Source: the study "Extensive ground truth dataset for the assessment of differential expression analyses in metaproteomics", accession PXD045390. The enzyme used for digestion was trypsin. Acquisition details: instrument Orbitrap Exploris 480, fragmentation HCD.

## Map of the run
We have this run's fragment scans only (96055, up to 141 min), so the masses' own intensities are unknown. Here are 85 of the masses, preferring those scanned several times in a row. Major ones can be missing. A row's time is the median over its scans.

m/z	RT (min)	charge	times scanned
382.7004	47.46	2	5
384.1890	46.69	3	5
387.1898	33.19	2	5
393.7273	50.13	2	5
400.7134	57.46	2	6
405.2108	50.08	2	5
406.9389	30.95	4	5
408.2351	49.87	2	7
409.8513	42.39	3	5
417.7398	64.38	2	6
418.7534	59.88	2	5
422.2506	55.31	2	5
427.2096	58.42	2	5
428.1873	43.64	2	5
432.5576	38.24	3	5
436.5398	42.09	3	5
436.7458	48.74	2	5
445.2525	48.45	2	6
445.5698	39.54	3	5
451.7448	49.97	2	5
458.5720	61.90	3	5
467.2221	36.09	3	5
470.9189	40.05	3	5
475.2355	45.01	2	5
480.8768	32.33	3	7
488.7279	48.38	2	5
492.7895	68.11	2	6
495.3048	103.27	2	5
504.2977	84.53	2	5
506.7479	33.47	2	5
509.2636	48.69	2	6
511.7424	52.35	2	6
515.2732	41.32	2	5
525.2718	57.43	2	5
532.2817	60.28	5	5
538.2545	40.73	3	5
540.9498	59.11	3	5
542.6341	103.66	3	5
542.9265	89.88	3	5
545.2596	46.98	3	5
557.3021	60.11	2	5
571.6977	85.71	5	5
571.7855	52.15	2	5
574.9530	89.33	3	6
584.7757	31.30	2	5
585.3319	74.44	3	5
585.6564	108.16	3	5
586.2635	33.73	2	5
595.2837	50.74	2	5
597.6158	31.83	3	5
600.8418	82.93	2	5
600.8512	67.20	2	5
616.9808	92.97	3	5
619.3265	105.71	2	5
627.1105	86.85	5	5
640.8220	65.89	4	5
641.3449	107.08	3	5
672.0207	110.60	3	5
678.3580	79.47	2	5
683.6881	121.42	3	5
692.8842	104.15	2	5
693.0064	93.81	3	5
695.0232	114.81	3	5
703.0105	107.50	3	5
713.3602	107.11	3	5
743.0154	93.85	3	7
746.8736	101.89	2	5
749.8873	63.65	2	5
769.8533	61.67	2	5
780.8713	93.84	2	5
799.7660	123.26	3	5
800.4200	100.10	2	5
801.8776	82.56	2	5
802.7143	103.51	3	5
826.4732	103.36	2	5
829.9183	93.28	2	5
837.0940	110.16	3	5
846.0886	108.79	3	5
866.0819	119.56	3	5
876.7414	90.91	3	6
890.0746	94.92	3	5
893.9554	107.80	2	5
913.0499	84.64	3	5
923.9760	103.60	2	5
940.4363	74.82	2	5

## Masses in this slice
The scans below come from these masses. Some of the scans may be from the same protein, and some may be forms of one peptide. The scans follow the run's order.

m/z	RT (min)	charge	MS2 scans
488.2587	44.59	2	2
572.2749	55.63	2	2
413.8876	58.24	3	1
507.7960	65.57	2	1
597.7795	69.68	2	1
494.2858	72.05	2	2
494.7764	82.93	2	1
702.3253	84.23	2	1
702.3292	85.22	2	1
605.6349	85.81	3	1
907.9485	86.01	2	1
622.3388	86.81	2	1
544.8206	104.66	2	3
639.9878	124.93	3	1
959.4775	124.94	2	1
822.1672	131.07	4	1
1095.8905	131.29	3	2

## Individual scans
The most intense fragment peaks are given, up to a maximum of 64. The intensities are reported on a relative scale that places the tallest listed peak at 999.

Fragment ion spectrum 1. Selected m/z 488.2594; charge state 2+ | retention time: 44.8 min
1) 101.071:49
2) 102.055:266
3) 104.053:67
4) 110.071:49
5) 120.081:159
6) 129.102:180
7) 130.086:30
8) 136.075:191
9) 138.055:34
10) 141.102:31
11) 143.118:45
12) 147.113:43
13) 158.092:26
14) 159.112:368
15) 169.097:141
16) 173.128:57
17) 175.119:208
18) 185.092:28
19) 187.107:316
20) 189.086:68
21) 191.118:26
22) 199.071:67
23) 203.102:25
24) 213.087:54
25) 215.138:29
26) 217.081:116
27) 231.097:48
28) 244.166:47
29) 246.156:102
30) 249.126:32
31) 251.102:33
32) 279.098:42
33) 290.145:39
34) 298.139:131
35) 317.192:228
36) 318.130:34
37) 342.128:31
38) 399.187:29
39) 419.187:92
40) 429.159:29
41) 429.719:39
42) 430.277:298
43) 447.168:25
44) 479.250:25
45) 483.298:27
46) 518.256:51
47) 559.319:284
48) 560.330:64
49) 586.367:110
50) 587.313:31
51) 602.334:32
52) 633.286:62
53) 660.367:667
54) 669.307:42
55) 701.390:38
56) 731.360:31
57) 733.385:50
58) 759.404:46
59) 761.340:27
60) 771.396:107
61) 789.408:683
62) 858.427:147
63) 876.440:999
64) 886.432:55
Peptide matches:
1. VSETELAAR [very high]
Source protein: Dihydroxy-acid dehydratase (ilvD, Q1MIB2, Rhizobium johnstonii)
Assigned peaks:
y1	175.119
y2	246.156
y3	317.192
y4	430.277
y5	559.319
y6	660.367
y7	789.408
y8	876.440
b2	187.107
y1-NH3	158.092
y7-H2O	771.396
y8-H2O	858.427
y8-H2O++	429.719
b2-H2O	169.097
b3-H2O	298.139
b4-H2O	399.187
a2	159.112
precursor-H2O++	479.250
internal SE-CO	189.086
internal SE-H2O	199.071
internal ET-CO	203.102
internal ET-H2O	213.087
internal SE	217.081
internal ET	231.097
internal SET	318.130
internal SETE	447.168
immonium E	102.055
Probable co-eluting peptide: LKETVEQDVEDR/3 at m/z 487.58, with y2 290.145, y3 419.187, y4 518.256, y5 633.286, y6 761.340

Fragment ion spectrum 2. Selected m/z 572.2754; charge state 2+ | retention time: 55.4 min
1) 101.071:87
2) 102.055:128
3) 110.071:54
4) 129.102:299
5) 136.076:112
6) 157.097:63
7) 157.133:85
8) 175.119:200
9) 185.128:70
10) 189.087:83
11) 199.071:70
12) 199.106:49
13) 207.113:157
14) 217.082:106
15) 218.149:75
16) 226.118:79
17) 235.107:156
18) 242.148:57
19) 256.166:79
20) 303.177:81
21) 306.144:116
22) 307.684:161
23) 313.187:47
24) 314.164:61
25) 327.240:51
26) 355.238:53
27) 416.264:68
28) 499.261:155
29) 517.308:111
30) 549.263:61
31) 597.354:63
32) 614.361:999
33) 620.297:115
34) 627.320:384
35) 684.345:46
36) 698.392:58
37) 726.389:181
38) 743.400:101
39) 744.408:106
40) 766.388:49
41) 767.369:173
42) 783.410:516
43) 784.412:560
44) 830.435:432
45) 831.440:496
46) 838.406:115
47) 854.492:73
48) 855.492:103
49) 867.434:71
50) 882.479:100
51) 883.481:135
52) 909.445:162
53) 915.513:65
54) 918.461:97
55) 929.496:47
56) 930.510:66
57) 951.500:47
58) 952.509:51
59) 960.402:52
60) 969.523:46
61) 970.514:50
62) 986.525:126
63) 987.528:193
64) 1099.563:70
Peptide matches:
1. AYAAFATSADR [very high]
Source protein: Dihydroxy-acid dehydratase (ilvD, Q1MIB2, Rhizobium johnstonii)
Assigned peaks:
y1	175.119
y5	549.263
y6	620.297
y7	767.369
y8	838.406
y9	909.445
b2	235.107
b3	306.144
a2	207.113
immonium Y	136.076
Probable co-eluting peptide: QRVDQVGVSEPTIQR/3 at m/z 571.31, with y2 303.177, y3 416.264, b4 499.261, y4 517.308, y5 614.361, b5 627.320, b6 726.389, y6 743.400, b7 783.410, y7 830.435, b8 882.479, y9 986.525

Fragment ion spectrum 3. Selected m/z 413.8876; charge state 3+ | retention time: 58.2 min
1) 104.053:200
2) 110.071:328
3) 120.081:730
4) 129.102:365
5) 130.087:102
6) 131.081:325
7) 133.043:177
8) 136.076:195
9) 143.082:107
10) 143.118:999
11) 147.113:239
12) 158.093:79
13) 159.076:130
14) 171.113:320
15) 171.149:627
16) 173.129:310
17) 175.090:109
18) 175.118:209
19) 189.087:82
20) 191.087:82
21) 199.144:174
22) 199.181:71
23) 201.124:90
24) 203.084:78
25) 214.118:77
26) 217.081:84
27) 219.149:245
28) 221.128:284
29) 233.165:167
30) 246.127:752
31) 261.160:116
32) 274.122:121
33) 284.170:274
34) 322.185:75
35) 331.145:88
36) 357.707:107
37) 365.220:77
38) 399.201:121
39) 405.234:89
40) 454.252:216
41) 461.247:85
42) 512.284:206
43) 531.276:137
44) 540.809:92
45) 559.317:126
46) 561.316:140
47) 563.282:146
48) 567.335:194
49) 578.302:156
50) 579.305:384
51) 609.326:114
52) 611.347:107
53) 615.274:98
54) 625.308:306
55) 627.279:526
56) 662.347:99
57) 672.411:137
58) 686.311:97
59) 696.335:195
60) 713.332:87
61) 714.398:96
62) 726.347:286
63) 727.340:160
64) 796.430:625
Peptide matches:
1. AVC(cam)IGGAVLDHK [very high]
Source protein: PfkB family kinase (pRL120174, Q1M4T4, Rhizobium johnstonii)
Assigned peaks:
y1	147.113
y2	284.170
y3	399.201
y4	512.284
y5	611.347
y8	796.430
b2	171.113
b3	331.145
y1-H2O	129.102
y1-NH3	130.087
a2	143.118
immonium H	110.071
immonium C(cam)	133.043

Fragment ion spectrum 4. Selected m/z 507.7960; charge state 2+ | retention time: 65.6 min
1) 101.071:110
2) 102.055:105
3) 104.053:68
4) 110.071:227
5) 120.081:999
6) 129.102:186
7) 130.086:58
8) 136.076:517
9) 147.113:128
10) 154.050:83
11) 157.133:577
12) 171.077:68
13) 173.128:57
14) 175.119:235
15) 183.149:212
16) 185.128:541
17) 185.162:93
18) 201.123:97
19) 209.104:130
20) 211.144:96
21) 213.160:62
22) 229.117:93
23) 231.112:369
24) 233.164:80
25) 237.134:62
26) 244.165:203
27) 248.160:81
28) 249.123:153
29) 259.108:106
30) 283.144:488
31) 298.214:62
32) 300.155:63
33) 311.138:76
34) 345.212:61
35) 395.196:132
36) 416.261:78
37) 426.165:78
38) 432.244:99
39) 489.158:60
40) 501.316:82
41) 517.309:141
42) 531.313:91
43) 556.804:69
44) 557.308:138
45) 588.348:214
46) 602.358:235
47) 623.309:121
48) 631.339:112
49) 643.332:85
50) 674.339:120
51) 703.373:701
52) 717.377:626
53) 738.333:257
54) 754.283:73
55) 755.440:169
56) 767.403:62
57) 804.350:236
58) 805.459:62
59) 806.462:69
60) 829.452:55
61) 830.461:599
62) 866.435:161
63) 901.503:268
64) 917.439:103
Peptide matches:
1. LAIDAVSTPK [very high]
Source protein: PfkB family kinase (pRL120174, Q1M4T4, Rhizobium johnstonii)
Assigned peaks:
y1	147.113
y2	244.165
y3	345.212
y4	432.244
y5	531.313
y7	717.377
y8	830.461
y9	901.503
b2	185.128
b3	298.214
y1-H2O	129.102
y1-NH3	130.086
a2	157.133
internal AID	300.155
Probable co-eluting peptide: FYDATGALR/2 at m/z 507.26, with y1 175.119, b2 311.138, y4 416.261, b3 426.165, y5 517.309, y6 588.348, y7 703.373, y8 866.435

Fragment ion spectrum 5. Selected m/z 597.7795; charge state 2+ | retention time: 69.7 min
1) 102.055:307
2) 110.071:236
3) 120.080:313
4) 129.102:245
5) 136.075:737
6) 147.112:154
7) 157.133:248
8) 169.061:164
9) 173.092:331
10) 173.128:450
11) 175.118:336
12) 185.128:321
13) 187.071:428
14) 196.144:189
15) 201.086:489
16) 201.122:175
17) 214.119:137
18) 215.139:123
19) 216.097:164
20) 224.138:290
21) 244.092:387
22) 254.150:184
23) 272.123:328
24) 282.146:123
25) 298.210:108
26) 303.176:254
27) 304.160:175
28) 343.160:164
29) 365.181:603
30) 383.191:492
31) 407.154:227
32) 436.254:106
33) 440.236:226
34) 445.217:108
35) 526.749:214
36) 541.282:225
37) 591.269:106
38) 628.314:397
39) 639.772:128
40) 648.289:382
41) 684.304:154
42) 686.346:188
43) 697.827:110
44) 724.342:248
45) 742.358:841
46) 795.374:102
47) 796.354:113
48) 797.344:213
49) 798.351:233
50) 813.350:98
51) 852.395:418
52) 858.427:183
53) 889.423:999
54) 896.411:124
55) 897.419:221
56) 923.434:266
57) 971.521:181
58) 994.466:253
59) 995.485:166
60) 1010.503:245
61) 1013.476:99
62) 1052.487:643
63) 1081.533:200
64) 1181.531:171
Peptide matches:
1. AEAAGASFEWR [very high]
Source protein: Universal stress family protein (RL1949, Q1MHW8, Rhizobium johnstonii)
Assigned peaks:
y1	175.118
y5	724.342
y6	795.374
y7	852.395
y8	923.434
y9	994.466
b2	201.086
b3	272.123
b4	343.160
a2	173.092
immonium E	102.055
immonium F	120.080

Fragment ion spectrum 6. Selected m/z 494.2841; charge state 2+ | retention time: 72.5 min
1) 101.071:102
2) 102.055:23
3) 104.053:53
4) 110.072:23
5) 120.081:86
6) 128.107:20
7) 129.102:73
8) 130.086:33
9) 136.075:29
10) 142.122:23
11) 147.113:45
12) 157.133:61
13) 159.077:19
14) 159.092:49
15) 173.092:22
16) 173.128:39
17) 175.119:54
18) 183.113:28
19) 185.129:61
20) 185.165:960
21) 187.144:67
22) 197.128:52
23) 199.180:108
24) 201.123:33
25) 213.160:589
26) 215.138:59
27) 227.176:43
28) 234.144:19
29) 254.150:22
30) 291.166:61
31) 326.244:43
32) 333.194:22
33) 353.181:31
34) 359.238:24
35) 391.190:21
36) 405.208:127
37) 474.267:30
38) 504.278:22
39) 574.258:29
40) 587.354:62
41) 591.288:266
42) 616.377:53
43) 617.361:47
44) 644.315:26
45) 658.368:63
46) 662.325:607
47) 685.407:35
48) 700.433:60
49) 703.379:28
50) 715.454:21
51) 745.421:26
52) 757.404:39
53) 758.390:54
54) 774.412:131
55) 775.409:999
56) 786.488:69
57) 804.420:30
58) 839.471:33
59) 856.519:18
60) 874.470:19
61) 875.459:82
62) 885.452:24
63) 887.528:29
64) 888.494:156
Peptide matches:
1. VLIAWNGSK [very high]
Source protein: Universal stress family protein (RL1949, Q1MHW8, Rhizobium johnstonii)
Assigned peaks:
y1	147.113
y2	234.144
y3	291.166
y4	405.208
y5	591.288
y6	662.325
y7	775.409
y8	888.494
b2	213.160
b3	326.244
y1-H2O	129.102
y1-NH3	130.086
y5-NH3	574.258
y6-H2O	644.315
y7-H2O	757.404
a2	185.165
internal IA-CO	157.133
internal IA	185.129
internal LI-CO	199.180
internal LI	227.176
immonium W	159.092
Probable co-eluting peptide: ASQLIDLAR/2 at m/z 493.79, with b2 159.077, y1 175.119, y3 359.238, y4 474.267, y5 587.354, y6 700.433

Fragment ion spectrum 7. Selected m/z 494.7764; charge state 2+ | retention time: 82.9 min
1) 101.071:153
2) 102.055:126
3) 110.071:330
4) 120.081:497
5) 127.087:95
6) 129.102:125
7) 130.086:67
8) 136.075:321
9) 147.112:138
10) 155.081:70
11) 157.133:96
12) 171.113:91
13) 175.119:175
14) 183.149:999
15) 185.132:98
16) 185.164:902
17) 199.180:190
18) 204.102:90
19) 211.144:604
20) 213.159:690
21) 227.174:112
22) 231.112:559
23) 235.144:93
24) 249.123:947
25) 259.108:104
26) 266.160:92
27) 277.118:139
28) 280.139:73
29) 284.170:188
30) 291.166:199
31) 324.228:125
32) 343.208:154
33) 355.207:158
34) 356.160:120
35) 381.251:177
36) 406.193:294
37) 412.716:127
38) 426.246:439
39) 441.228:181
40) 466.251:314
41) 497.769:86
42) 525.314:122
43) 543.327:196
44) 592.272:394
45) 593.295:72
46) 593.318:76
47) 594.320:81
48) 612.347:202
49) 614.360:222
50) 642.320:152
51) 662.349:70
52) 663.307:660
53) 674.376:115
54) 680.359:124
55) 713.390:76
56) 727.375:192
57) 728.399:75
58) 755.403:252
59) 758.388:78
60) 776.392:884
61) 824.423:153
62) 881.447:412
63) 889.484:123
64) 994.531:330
Against scan 6, this peptide measures about 0.98 Da heavier. Recurring here: that scan's b2, y1 and y3. Shifted by that mass: that scan's y4 to 406.193, y5 to 592.272, y6 to 663.307, y7 to 776.392, y8 to 889.484.
Peptide matches:
1. VLIAWN(deam)GSK [very high]
Source protein: Universal stress family protein (RL1949, Q1MHW8, Rhizobium johnstonii)
Assigned peaks:
y1	147.112
y3	291.166
y4	406.193
y5	592.272
y6	663.307
y7	776.392
y8	889.484
b2	213.159
b7	755.403
y1-H2O	129.102
y1-NH3	130.086
y7-H2O	758.388
b8-H2O	824.423
a2	185.164

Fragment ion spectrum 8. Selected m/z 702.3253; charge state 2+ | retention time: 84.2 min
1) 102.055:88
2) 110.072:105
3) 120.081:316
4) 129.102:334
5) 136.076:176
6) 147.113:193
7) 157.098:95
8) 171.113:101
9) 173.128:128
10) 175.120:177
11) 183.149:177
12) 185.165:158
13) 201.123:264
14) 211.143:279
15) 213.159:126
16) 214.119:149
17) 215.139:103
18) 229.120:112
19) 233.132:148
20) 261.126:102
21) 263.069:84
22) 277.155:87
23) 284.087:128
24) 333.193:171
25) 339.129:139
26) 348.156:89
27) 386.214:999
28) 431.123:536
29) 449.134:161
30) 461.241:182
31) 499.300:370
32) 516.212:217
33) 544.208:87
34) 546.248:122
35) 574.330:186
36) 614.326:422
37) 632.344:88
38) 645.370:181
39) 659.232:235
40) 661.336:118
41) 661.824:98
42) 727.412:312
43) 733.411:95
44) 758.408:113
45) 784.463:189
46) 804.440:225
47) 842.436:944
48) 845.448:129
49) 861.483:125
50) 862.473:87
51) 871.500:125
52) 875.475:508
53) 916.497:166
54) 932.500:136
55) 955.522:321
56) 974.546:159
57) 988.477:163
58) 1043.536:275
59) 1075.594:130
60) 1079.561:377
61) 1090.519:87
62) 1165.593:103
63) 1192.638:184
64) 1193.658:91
Peptide matches:
1. EGDM(ox)IDIDIPNR [very high]
Source protein: Dihydroxy-acid dehydratase (ilvD, Q1MIB2, Rhizobium johnstonii)
Assigned peaks:
y1	175.120
y3	386.214
y4	499.300
y5	614.326
y6	727.412
y7	842.436
y8	955.522
b4	449.134
b3-H2O	284.087
b4-H2O	431.123
b5-H2O	544.208
b6-H2O	659.232
a1	102.055

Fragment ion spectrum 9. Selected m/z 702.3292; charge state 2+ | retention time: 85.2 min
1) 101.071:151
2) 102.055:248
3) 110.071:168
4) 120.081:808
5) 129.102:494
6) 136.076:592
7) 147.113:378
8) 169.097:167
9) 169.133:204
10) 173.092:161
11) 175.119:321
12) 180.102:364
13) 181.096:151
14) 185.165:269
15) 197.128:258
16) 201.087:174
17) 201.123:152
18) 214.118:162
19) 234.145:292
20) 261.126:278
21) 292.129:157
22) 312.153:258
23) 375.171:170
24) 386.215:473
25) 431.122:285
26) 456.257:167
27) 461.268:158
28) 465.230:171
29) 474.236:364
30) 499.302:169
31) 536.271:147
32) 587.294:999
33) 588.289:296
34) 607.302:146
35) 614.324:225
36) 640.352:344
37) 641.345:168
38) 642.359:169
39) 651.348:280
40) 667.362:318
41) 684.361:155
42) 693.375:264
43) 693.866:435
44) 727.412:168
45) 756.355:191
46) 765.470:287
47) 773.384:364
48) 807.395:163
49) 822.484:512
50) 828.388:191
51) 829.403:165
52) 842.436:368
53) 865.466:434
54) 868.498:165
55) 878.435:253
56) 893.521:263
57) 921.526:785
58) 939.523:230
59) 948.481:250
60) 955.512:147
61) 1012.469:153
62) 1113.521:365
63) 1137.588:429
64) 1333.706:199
The same precursor as scan 8. Shared peaks include scan 8's y1, y3, y4, y5, y6, y7 and y8.
Peptide matches:
1. EGDM(ox)IDIDIPNR [high]
Source protein: Dihydroxy-acid dehydratase (ilvD, Q1MIB2, Rhizobium johnstonii)
Assigned peaks:
y1	175.119
y3	386.215
y4	499.302
y5	614.324
y6	727.412
y7	842.436
y8	955.512
b4-H2O	431.122
a1	102.055
Probable co-eluting peptide: IM(ox)NVIGEPVDEAGPLVTAHK/3 at m/z 702.70, with y1 147.113, b2 261.126, b3 375.171, y4 456.257, b4 474.236, b7 773.384, y8 822.484, y9 893.521, y11 1137.588, y13 1333.706

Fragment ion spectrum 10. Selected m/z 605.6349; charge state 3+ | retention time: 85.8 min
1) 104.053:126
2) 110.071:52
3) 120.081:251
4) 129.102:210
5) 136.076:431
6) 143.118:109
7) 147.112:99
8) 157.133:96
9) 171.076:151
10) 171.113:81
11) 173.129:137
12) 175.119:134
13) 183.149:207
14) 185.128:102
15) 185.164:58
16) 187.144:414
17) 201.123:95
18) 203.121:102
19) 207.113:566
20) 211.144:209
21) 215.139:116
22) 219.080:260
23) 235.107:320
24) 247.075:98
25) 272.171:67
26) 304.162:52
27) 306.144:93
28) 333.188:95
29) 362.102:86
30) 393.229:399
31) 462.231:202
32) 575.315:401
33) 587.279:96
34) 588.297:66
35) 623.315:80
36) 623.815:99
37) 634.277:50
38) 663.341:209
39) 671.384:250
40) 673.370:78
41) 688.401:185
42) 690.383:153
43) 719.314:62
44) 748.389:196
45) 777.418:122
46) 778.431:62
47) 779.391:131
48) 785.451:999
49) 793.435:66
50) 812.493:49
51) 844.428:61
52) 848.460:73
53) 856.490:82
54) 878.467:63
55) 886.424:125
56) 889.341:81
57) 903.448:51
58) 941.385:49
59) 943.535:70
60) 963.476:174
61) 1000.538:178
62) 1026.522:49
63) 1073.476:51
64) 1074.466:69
Peptide matches:
1. SFATSTGYGSAPLIESAR [very high]
Source protein: Universal stress family protein (RL1949, Q1MHW8, Rhizobium johnstonii)
Assigned peaks:
y1	175.119
y3	333.188
y4	462.231
y5	575.315
y6	688.401
y7	785.451
y7++	393.229
y8	856.490
y10	1000.538
b2	235.107
b3	306.144
b7-H2O	634.277
a2	207.113
internal PL-CO	183.149
internal PL	211.144
immonium F	120.081
immonium Y	136.076
Probable co-eluting peptide: DMDASPLGFEK/2 at m/z 605.28, with y1 147.112, b2 247.075, b3 362.102, y6 690.383, y7 777.418, y9 963.476

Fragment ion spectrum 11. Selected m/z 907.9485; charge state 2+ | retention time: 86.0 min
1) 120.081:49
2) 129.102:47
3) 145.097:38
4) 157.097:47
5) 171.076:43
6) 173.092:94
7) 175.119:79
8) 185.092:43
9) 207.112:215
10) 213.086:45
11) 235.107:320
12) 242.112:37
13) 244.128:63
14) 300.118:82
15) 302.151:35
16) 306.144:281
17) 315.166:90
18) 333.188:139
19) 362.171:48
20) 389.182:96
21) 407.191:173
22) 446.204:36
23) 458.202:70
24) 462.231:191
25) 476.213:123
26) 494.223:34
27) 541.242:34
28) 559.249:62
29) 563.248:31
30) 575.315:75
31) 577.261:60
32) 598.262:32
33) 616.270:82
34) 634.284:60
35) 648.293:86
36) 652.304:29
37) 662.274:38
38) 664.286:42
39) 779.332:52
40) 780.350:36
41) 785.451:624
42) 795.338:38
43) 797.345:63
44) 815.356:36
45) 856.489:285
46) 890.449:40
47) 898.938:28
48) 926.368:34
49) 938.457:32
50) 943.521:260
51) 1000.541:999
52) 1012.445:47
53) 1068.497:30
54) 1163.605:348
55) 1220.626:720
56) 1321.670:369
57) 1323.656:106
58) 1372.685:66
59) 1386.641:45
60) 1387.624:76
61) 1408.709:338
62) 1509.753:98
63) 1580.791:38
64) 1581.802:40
Same neutral mass as scan 10, in a different charge state and at about the same time. Recurring here: scan 10's b3, y1, y3, y4, y5, y7, y8 and y10.
Peptide matches:
1. SFATSTGYGSAPLIESAR [very high]
Source protein: Universal stress family protein (RL1949, Q1MHW8, Rhizobium johnstonii)
Assigned peaks:
y1	175.119
y3	333.188
y4	462.231
y5	575.315
y7	785.451
y8	856.489
y9	943.521
y10	1000.541
y11	1163.605
y12	1220.626
y13	1321.670
y14	1408.709
y15	1509.753
y16	1580.791
b2	235.107
b3	306.144
b4	407.191
b5	494.223
b8	815.356
b4-H2O	389.182
b5-H2O	476.213
b6-H2O	577.261
b7-H2O	634.284
b8-H2O	797.345
b11-H2O	1012.445
a2	207.112
precursor-H2O++	898.938
internal AT-CO	145.097
internal AT	173.092
immonium F	120.081
y16 M+1	1581.802
Probable co-eluting peptide: SPDPAQSEAKPEADGWEM(ox)MPGMMGR/3 at m/z 907.72, with b2 185.092, b3 300.118, y6 648.293, y7 779.332, y8 926.368

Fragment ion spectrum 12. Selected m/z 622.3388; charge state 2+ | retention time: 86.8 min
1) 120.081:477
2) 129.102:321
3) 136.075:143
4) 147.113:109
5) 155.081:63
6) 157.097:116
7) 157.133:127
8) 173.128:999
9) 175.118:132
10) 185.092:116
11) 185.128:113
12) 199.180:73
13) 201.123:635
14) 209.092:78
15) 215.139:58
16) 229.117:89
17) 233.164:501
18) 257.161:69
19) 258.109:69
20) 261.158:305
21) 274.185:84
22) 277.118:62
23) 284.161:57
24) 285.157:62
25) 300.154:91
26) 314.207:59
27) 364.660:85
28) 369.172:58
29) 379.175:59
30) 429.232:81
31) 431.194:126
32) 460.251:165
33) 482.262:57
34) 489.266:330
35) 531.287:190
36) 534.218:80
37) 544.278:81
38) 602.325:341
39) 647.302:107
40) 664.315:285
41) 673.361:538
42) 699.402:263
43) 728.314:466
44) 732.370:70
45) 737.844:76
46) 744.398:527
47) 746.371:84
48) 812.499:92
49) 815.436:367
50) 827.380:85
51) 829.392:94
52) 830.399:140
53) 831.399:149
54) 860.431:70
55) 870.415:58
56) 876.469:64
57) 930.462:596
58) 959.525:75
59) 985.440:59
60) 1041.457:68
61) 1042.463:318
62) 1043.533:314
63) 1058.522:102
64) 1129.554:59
Peptide matches:
1. SLLDAAAAAGEVR [very high]
Source protein: TetR family transcriptional regulator (RL2982, Q1MF03, Rhizobium johnstonii)
Assigned peaks:
y1	175.118
y2	274.185
y4	460.251
y5	531.287
y6	602.325
y7	673.361
y8	744.398
y9	815.436
y10	930.462
b2	201.123
b3	314.207
b4	429.232
y2-NH3	257.161
b5-H2O	482.262
a2	173.128
internal LD	229.117
internal DAA	258.109
internal AAAA	285.157
internal LDA	300.154
Probable co-eluting peptide: LFEPGSYELVPHDGM(ox)R/3 at m/z 621.63, with b2 261.158, y3 379.175, b5 544.278, y6 728.314, y7 827.380

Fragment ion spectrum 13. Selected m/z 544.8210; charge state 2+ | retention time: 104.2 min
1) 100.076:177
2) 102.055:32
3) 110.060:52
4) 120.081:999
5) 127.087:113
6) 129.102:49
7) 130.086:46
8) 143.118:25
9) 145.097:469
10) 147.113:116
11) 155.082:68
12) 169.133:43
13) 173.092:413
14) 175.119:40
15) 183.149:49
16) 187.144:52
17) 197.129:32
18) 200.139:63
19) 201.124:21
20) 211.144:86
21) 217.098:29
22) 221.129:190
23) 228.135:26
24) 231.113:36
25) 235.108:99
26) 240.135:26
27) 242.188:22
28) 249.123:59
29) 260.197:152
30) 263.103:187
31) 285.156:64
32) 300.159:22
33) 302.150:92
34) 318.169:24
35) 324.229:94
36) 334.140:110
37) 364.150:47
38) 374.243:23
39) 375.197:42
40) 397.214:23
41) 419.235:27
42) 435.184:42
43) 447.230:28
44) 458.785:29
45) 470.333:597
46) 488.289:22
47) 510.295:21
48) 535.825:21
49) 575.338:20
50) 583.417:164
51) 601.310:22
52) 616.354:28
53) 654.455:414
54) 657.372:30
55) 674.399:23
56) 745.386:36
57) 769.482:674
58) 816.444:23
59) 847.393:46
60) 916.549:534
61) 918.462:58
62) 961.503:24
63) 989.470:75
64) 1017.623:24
Peptide matches:
1. ATFDALPILK [very high]
Source protein: Universal stress family protein (RL1949, Q1MHW8, Rhizobium johnstonii)
Assigned peaks:
y1	147.113
y2	260.197
y4	470.333
y5	583.417
y6	654.455
y7	769.482
y8	916.549
b2	173.092
b4	435.184
y1-H2O	129.102
y1-NH3	130.086
y2-H2O	242.188
b2-H2O	155.082
b3-H2O	302.150
a2	145.097
internal LP-CO	183.149
internal LP	211.144
internal TF-CO	221.129
internal TF-H2O	231.113
internal FD-CO	235.108
internal TF	249.123
internal FD	263.103
internal LPI	324.229
internal FDA	334.140
internal TFD	364.150
immonium F	120.081

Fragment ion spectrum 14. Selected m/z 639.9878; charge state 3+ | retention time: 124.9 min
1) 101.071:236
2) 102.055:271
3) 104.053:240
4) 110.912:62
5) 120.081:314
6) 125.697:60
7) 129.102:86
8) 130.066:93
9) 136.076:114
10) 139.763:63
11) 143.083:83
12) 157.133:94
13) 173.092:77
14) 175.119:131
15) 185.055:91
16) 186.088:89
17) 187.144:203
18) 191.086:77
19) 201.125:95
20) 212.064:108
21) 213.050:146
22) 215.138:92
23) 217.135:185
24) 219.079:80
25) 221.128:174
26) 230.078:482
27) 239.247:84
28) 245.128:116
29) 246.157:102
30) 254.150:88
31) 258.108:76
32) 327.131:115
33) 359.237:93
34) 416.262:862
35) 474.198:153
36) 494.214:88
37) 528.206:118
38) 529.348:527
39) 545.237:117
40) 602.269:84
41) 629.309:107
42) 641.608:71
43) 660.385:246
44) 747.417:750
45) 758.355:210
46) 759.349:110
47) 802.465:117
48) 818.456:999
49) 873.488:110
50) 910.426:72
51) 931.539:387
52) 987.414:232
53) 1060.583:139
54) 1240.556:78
Peptide matches:
1. DNPFAGQQEIASMLGLAR [very high]
Source protein: PfkB family kinase (pRL120174, Q1M4T4, Rhizobium johnstonii)
Assigned peaks:
y1	175.119
y2	246.157
y3	359.237
y4	416.262
y5	529.348
y6	660.385
y7	747.417
y8	818.456
y9	931.539
y10	1060.583
b2	230.078
b3	327.131
b4	474.198
b5	545.237
b9	987.414
b2-H2O	212.064
b2-NH3	213.050
b5-NH3	528.206
b12-H2O	1240.556
internal GQ	186.088
internal SM-CO	191.086
internal PF-CO	217.135
internal SM	219.079
internal PF	245.128
internal QE	258.108
internal PFAGQQ	629.309
immonium Q	101.071
immonium E	102.055
immonium M	104.053
immonium F	120.081

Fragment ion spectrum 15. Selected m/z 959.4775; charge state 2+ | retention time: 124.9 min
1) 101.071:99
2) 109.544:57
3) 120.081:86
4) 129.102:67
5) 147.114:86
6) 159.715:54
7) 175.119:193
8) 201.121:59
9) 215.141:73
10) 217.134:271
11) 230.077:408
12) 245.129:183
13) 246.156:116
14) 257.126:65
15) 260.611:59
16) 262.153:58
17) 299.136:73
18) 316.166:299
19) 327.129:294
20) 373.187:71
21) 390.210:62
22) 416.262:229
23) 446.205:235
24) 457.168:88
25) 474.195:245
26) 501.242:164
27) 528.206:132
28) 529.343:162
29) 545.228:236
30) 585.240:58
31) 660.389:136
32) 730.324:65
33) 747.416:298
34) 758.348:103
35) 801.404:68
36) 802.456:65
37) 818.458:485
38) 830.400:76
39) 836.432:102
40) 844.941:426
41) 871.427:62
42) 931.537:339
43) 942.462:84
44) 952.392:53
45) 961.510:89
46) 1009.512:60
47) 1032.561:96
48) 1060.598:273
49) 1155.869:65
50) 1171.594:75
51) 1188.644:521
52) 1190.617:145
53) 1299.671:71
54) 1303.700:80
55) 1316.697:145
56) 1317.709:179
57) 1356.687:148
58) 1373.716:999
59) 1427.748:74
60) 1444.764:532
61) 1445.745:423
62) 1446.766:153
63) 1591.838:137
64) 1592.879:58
The same neutral mass as scan 14, at another charge and at about the same time. Recurring here: scan 14's y2, y4, y5, y6, y7, y8, y9 and y10.
Peptide matches:
1. DNPFAGQQEIASMLGLAR [very high]
Source protein: PfkB family kinase (pRL120174, Q1M4T4, Rhizobium johnstonii)
Assigned peaks:
y1	175.119
y2	246.156
y4	416.262
y5	529.343
y6	660.389
y7	747.416
y8	818.458
y9	931.537
y10	1060.598
y11	1188.644
y12	1316.697
y13	1373.716
y14	1444.764
y15	1591.838
y16++	844.941
b2	230.077
b3	327.129
b4	474.195
b5	545.228
b7	730.324
y11-NH3	1171.594
y12-NH3	1299.671
y13-NH3	1356.687
y14-NH3	1427.748
y16-NH3++	836.432
b4-NH3	457.168
b5-NH3	528.206
b6-NH3	585.240
a3	299.136
a4	446.205
internal PF-CO	217.134
internal PF	245.129
internal QQ	257.126
internal PFA	316.166
internal PFAG	373.187
internal PFAGQ	501.242
immonium Q	101.071
immonium F	120.081
y12 M+1	1317.709

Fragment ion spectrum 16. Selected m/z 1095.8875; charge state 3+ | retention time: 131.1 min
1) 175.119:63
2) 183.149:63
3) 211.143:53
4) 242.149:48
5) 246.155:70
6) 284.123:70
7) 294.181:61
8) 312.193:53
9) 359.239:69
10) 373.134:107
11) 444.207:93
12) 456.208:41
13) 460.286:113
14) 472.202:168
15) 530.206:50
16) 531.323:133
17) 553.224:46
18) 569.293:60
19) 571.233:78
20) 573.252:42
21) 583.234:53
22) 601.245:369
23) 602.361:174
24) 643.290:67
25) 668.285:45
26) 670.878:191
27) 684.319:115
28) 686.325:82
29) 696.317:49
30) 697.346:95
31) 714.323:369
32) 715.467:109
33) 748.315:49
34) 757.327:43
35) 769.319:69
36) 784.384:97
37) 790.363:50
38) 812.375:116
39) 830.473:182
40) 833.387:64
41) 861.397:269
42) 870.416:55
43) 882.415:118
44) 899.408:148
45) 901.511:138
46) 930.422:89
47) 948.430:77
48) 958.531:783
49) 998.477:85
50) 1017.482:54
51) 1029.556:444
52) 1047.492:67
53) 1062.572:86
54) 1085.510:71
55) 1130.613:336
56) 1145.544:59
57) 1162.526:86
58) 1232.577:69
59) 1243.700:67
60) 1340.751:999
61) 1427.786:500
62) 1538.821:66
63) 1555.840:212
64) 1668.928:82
Peptide matches:
1. AADDVEIFSVDPADTALQSPLTAGADIAATLAR [very high]
Source protein: Universal stress family protein (RL1949, Q1MHW8, Rhizobium johnstonii)
Assigned peaks:
y1	175.119
y2	246.155
y3	359.239
y4	460.286
y5	531.323
y6	602.361
y8	830.473
y9	901.511
y10	958.531
y12	1130.613
y13	1243.700
y14	1340.751
y14++	670.878
y15	1427.786
y16	1555.840
y17	1668.928
y22++	1062.572
b4	373.134
b5	472.202
b6	601.245
b7	714.323
b8	861.397
b9	948.430
b10	1047.492
b11	1162.526
y16-NH3	1538.821
b6-H2O	583.234
b7-H2O	696.317
b9-H2O	930.422
a5	444.207
a6	573.252
internal PL-CO	183.149
internal PL	211.143
internal LQ	242.149
internal DPA	284.123
internal PLT-H2O	294.181
internal PLT	312.193
internal PADTA	456.208
internal PADTAL	569.293

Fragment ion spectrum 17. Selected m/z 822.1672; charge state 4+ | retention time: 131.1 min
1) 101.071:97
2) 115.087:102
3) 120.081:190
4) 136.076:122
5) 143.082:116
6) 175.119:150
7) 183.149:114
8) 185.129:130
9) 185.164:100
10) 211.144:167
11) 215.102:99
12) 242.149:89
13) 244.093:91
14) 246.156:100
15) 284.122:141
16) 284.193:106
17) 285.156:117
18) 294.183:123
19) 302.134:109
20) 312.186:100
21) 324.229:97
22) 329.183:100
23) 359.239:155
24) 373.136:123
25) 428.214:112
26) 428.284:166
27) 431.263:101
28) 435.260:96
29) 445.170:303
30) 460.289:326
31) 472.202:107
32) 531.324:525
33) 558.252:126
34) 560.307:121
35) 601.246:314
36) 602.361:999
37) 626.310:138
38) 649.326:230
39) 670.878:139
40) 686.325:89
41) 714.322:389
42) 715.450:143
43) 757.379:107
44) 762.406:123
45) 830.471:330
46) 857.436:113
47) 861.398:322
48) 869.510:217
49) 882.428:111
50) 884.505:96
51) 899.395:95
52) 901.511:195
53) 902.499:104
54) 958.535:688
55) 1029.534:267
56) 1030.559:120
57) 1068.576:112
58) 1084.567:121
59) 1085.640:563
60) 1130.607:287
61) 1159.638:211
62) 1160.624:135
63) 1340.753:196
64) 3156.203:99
Same neutral mass as scan 16, in a different charge state and at about the same time. Shared peaks include that scan's y5, y6, y8, y9, y10, y12, y14 and y14++.
Peptide matches:
1. AADDVEIFSVDPADTALQSPLTAGADIAATLAR [very high]
Source protein: Universal stress family protein (RL1949, Q1MHW8, Rhizobium johnstonii)
Assigned peaks:
y1	175.119
y2	246.156
y3	359.239
y4	460.289
y5	531.324
y6	602.361
y7	715.450
y8	830.471
y9	901.511
y10	958.535
y12	1130.607
y14	1340.753
y14++	670.878
b2	143.082
b4	373.136
b5	472.202
b6	601.246
b7	714.322
b8	861.398
y24-H2O++	1160.624
a2	115.087
internal PL-CO	183.149
internal AL	185.129
internal PL	211.144
internal DV	215.102
internal LQ	242.149
internal GAD	244.093
internal DPA	284.122
internal SVD	302.134
internal LQS	329.183
immonium Q	101.071
immonium F	120.081

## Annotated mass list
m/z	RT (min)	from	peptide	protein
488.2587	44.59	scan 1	VSETELAAR	ilvD
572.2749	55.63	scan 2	AYAAFATSADR	ilvD
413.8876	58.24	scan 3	AVC(cam)IGGAVLDHK	PfkB family kinase (Q1M4T4)
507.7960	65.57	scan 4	LAIDAVSTPK	PfkB family kinase (Q1M4T4)
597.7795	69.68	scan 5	AEAAGASFEWR	Universal stress family protein (Q1MHW8)
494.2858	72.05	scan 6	VLIAWNGSK	Universal stress family protein (Q1MHW8)
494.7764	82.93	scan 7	VLIAWN(deam)GSK	Universal stress family protein (Q1MHW8)
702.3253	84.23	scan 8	EGDM(ox)IDIDIPNR	ilvD
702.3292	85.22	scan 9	EGDM(ox)IDIDIPNR	ilvD
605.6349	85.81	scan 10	SFATSTGYGSAPLIESAR	Universal stress family protein (Q1MHW8)
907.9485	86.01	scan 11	SFATSTGYGSAPLIESAR	Universal stress family protein (Q1MHW8)
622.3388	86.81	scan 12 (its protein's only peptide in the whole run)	SLLDAAAAAGEVR	TetR family transcriptional regulator (Q1MF03) (rests on one peptide)
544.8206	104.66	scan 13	ATFDALPILK	Universal stress family protein (Q1MHW8)
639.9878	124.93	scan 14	DNPFAGQQEIASMLGLAR	PfkB family kinase (Q1M4T4)
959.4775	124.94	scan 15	DNPFAGQQEIASMLGLAR	PfkB family kinase (Q1M4T4)
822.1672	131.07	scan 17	AADDVEIFSVDPADTALQSPLTAGADIAATLAR	Universal stress family protein (Q1MHW8)
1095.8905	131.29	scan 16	AADDVEIFSVDPADTALQSPLTAGADIAATLAR	Universal stress family protein (Q1MHW8)

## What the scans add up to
- Scans 1, 2, 8 and 9: 3 peptides of Dihydroxy-acid dehydratase (ilvD, Q1MIB2, Rhizobium johnstonii). These scans cover residues 543-554, 560-568 and 593-603 of its 612 residues.
- Scans 3, 4, 14 and 15: 3 peptides of PfkB family kinase (pRL120174, Q1M4T4, Rhizobium johnstonii). These scans cover residues 34-51, 80-91 and 237-246 of its 387 residues.
- Scans 5, 6, 7, 10, 11, 13, 16 and 17: 5 peptides of Universal stress family protein (RL1949, Q1MHW8, Rhizobium johnstonii). These scans cover residues 81-109, 158-166 and 171-213 of its 280 residues.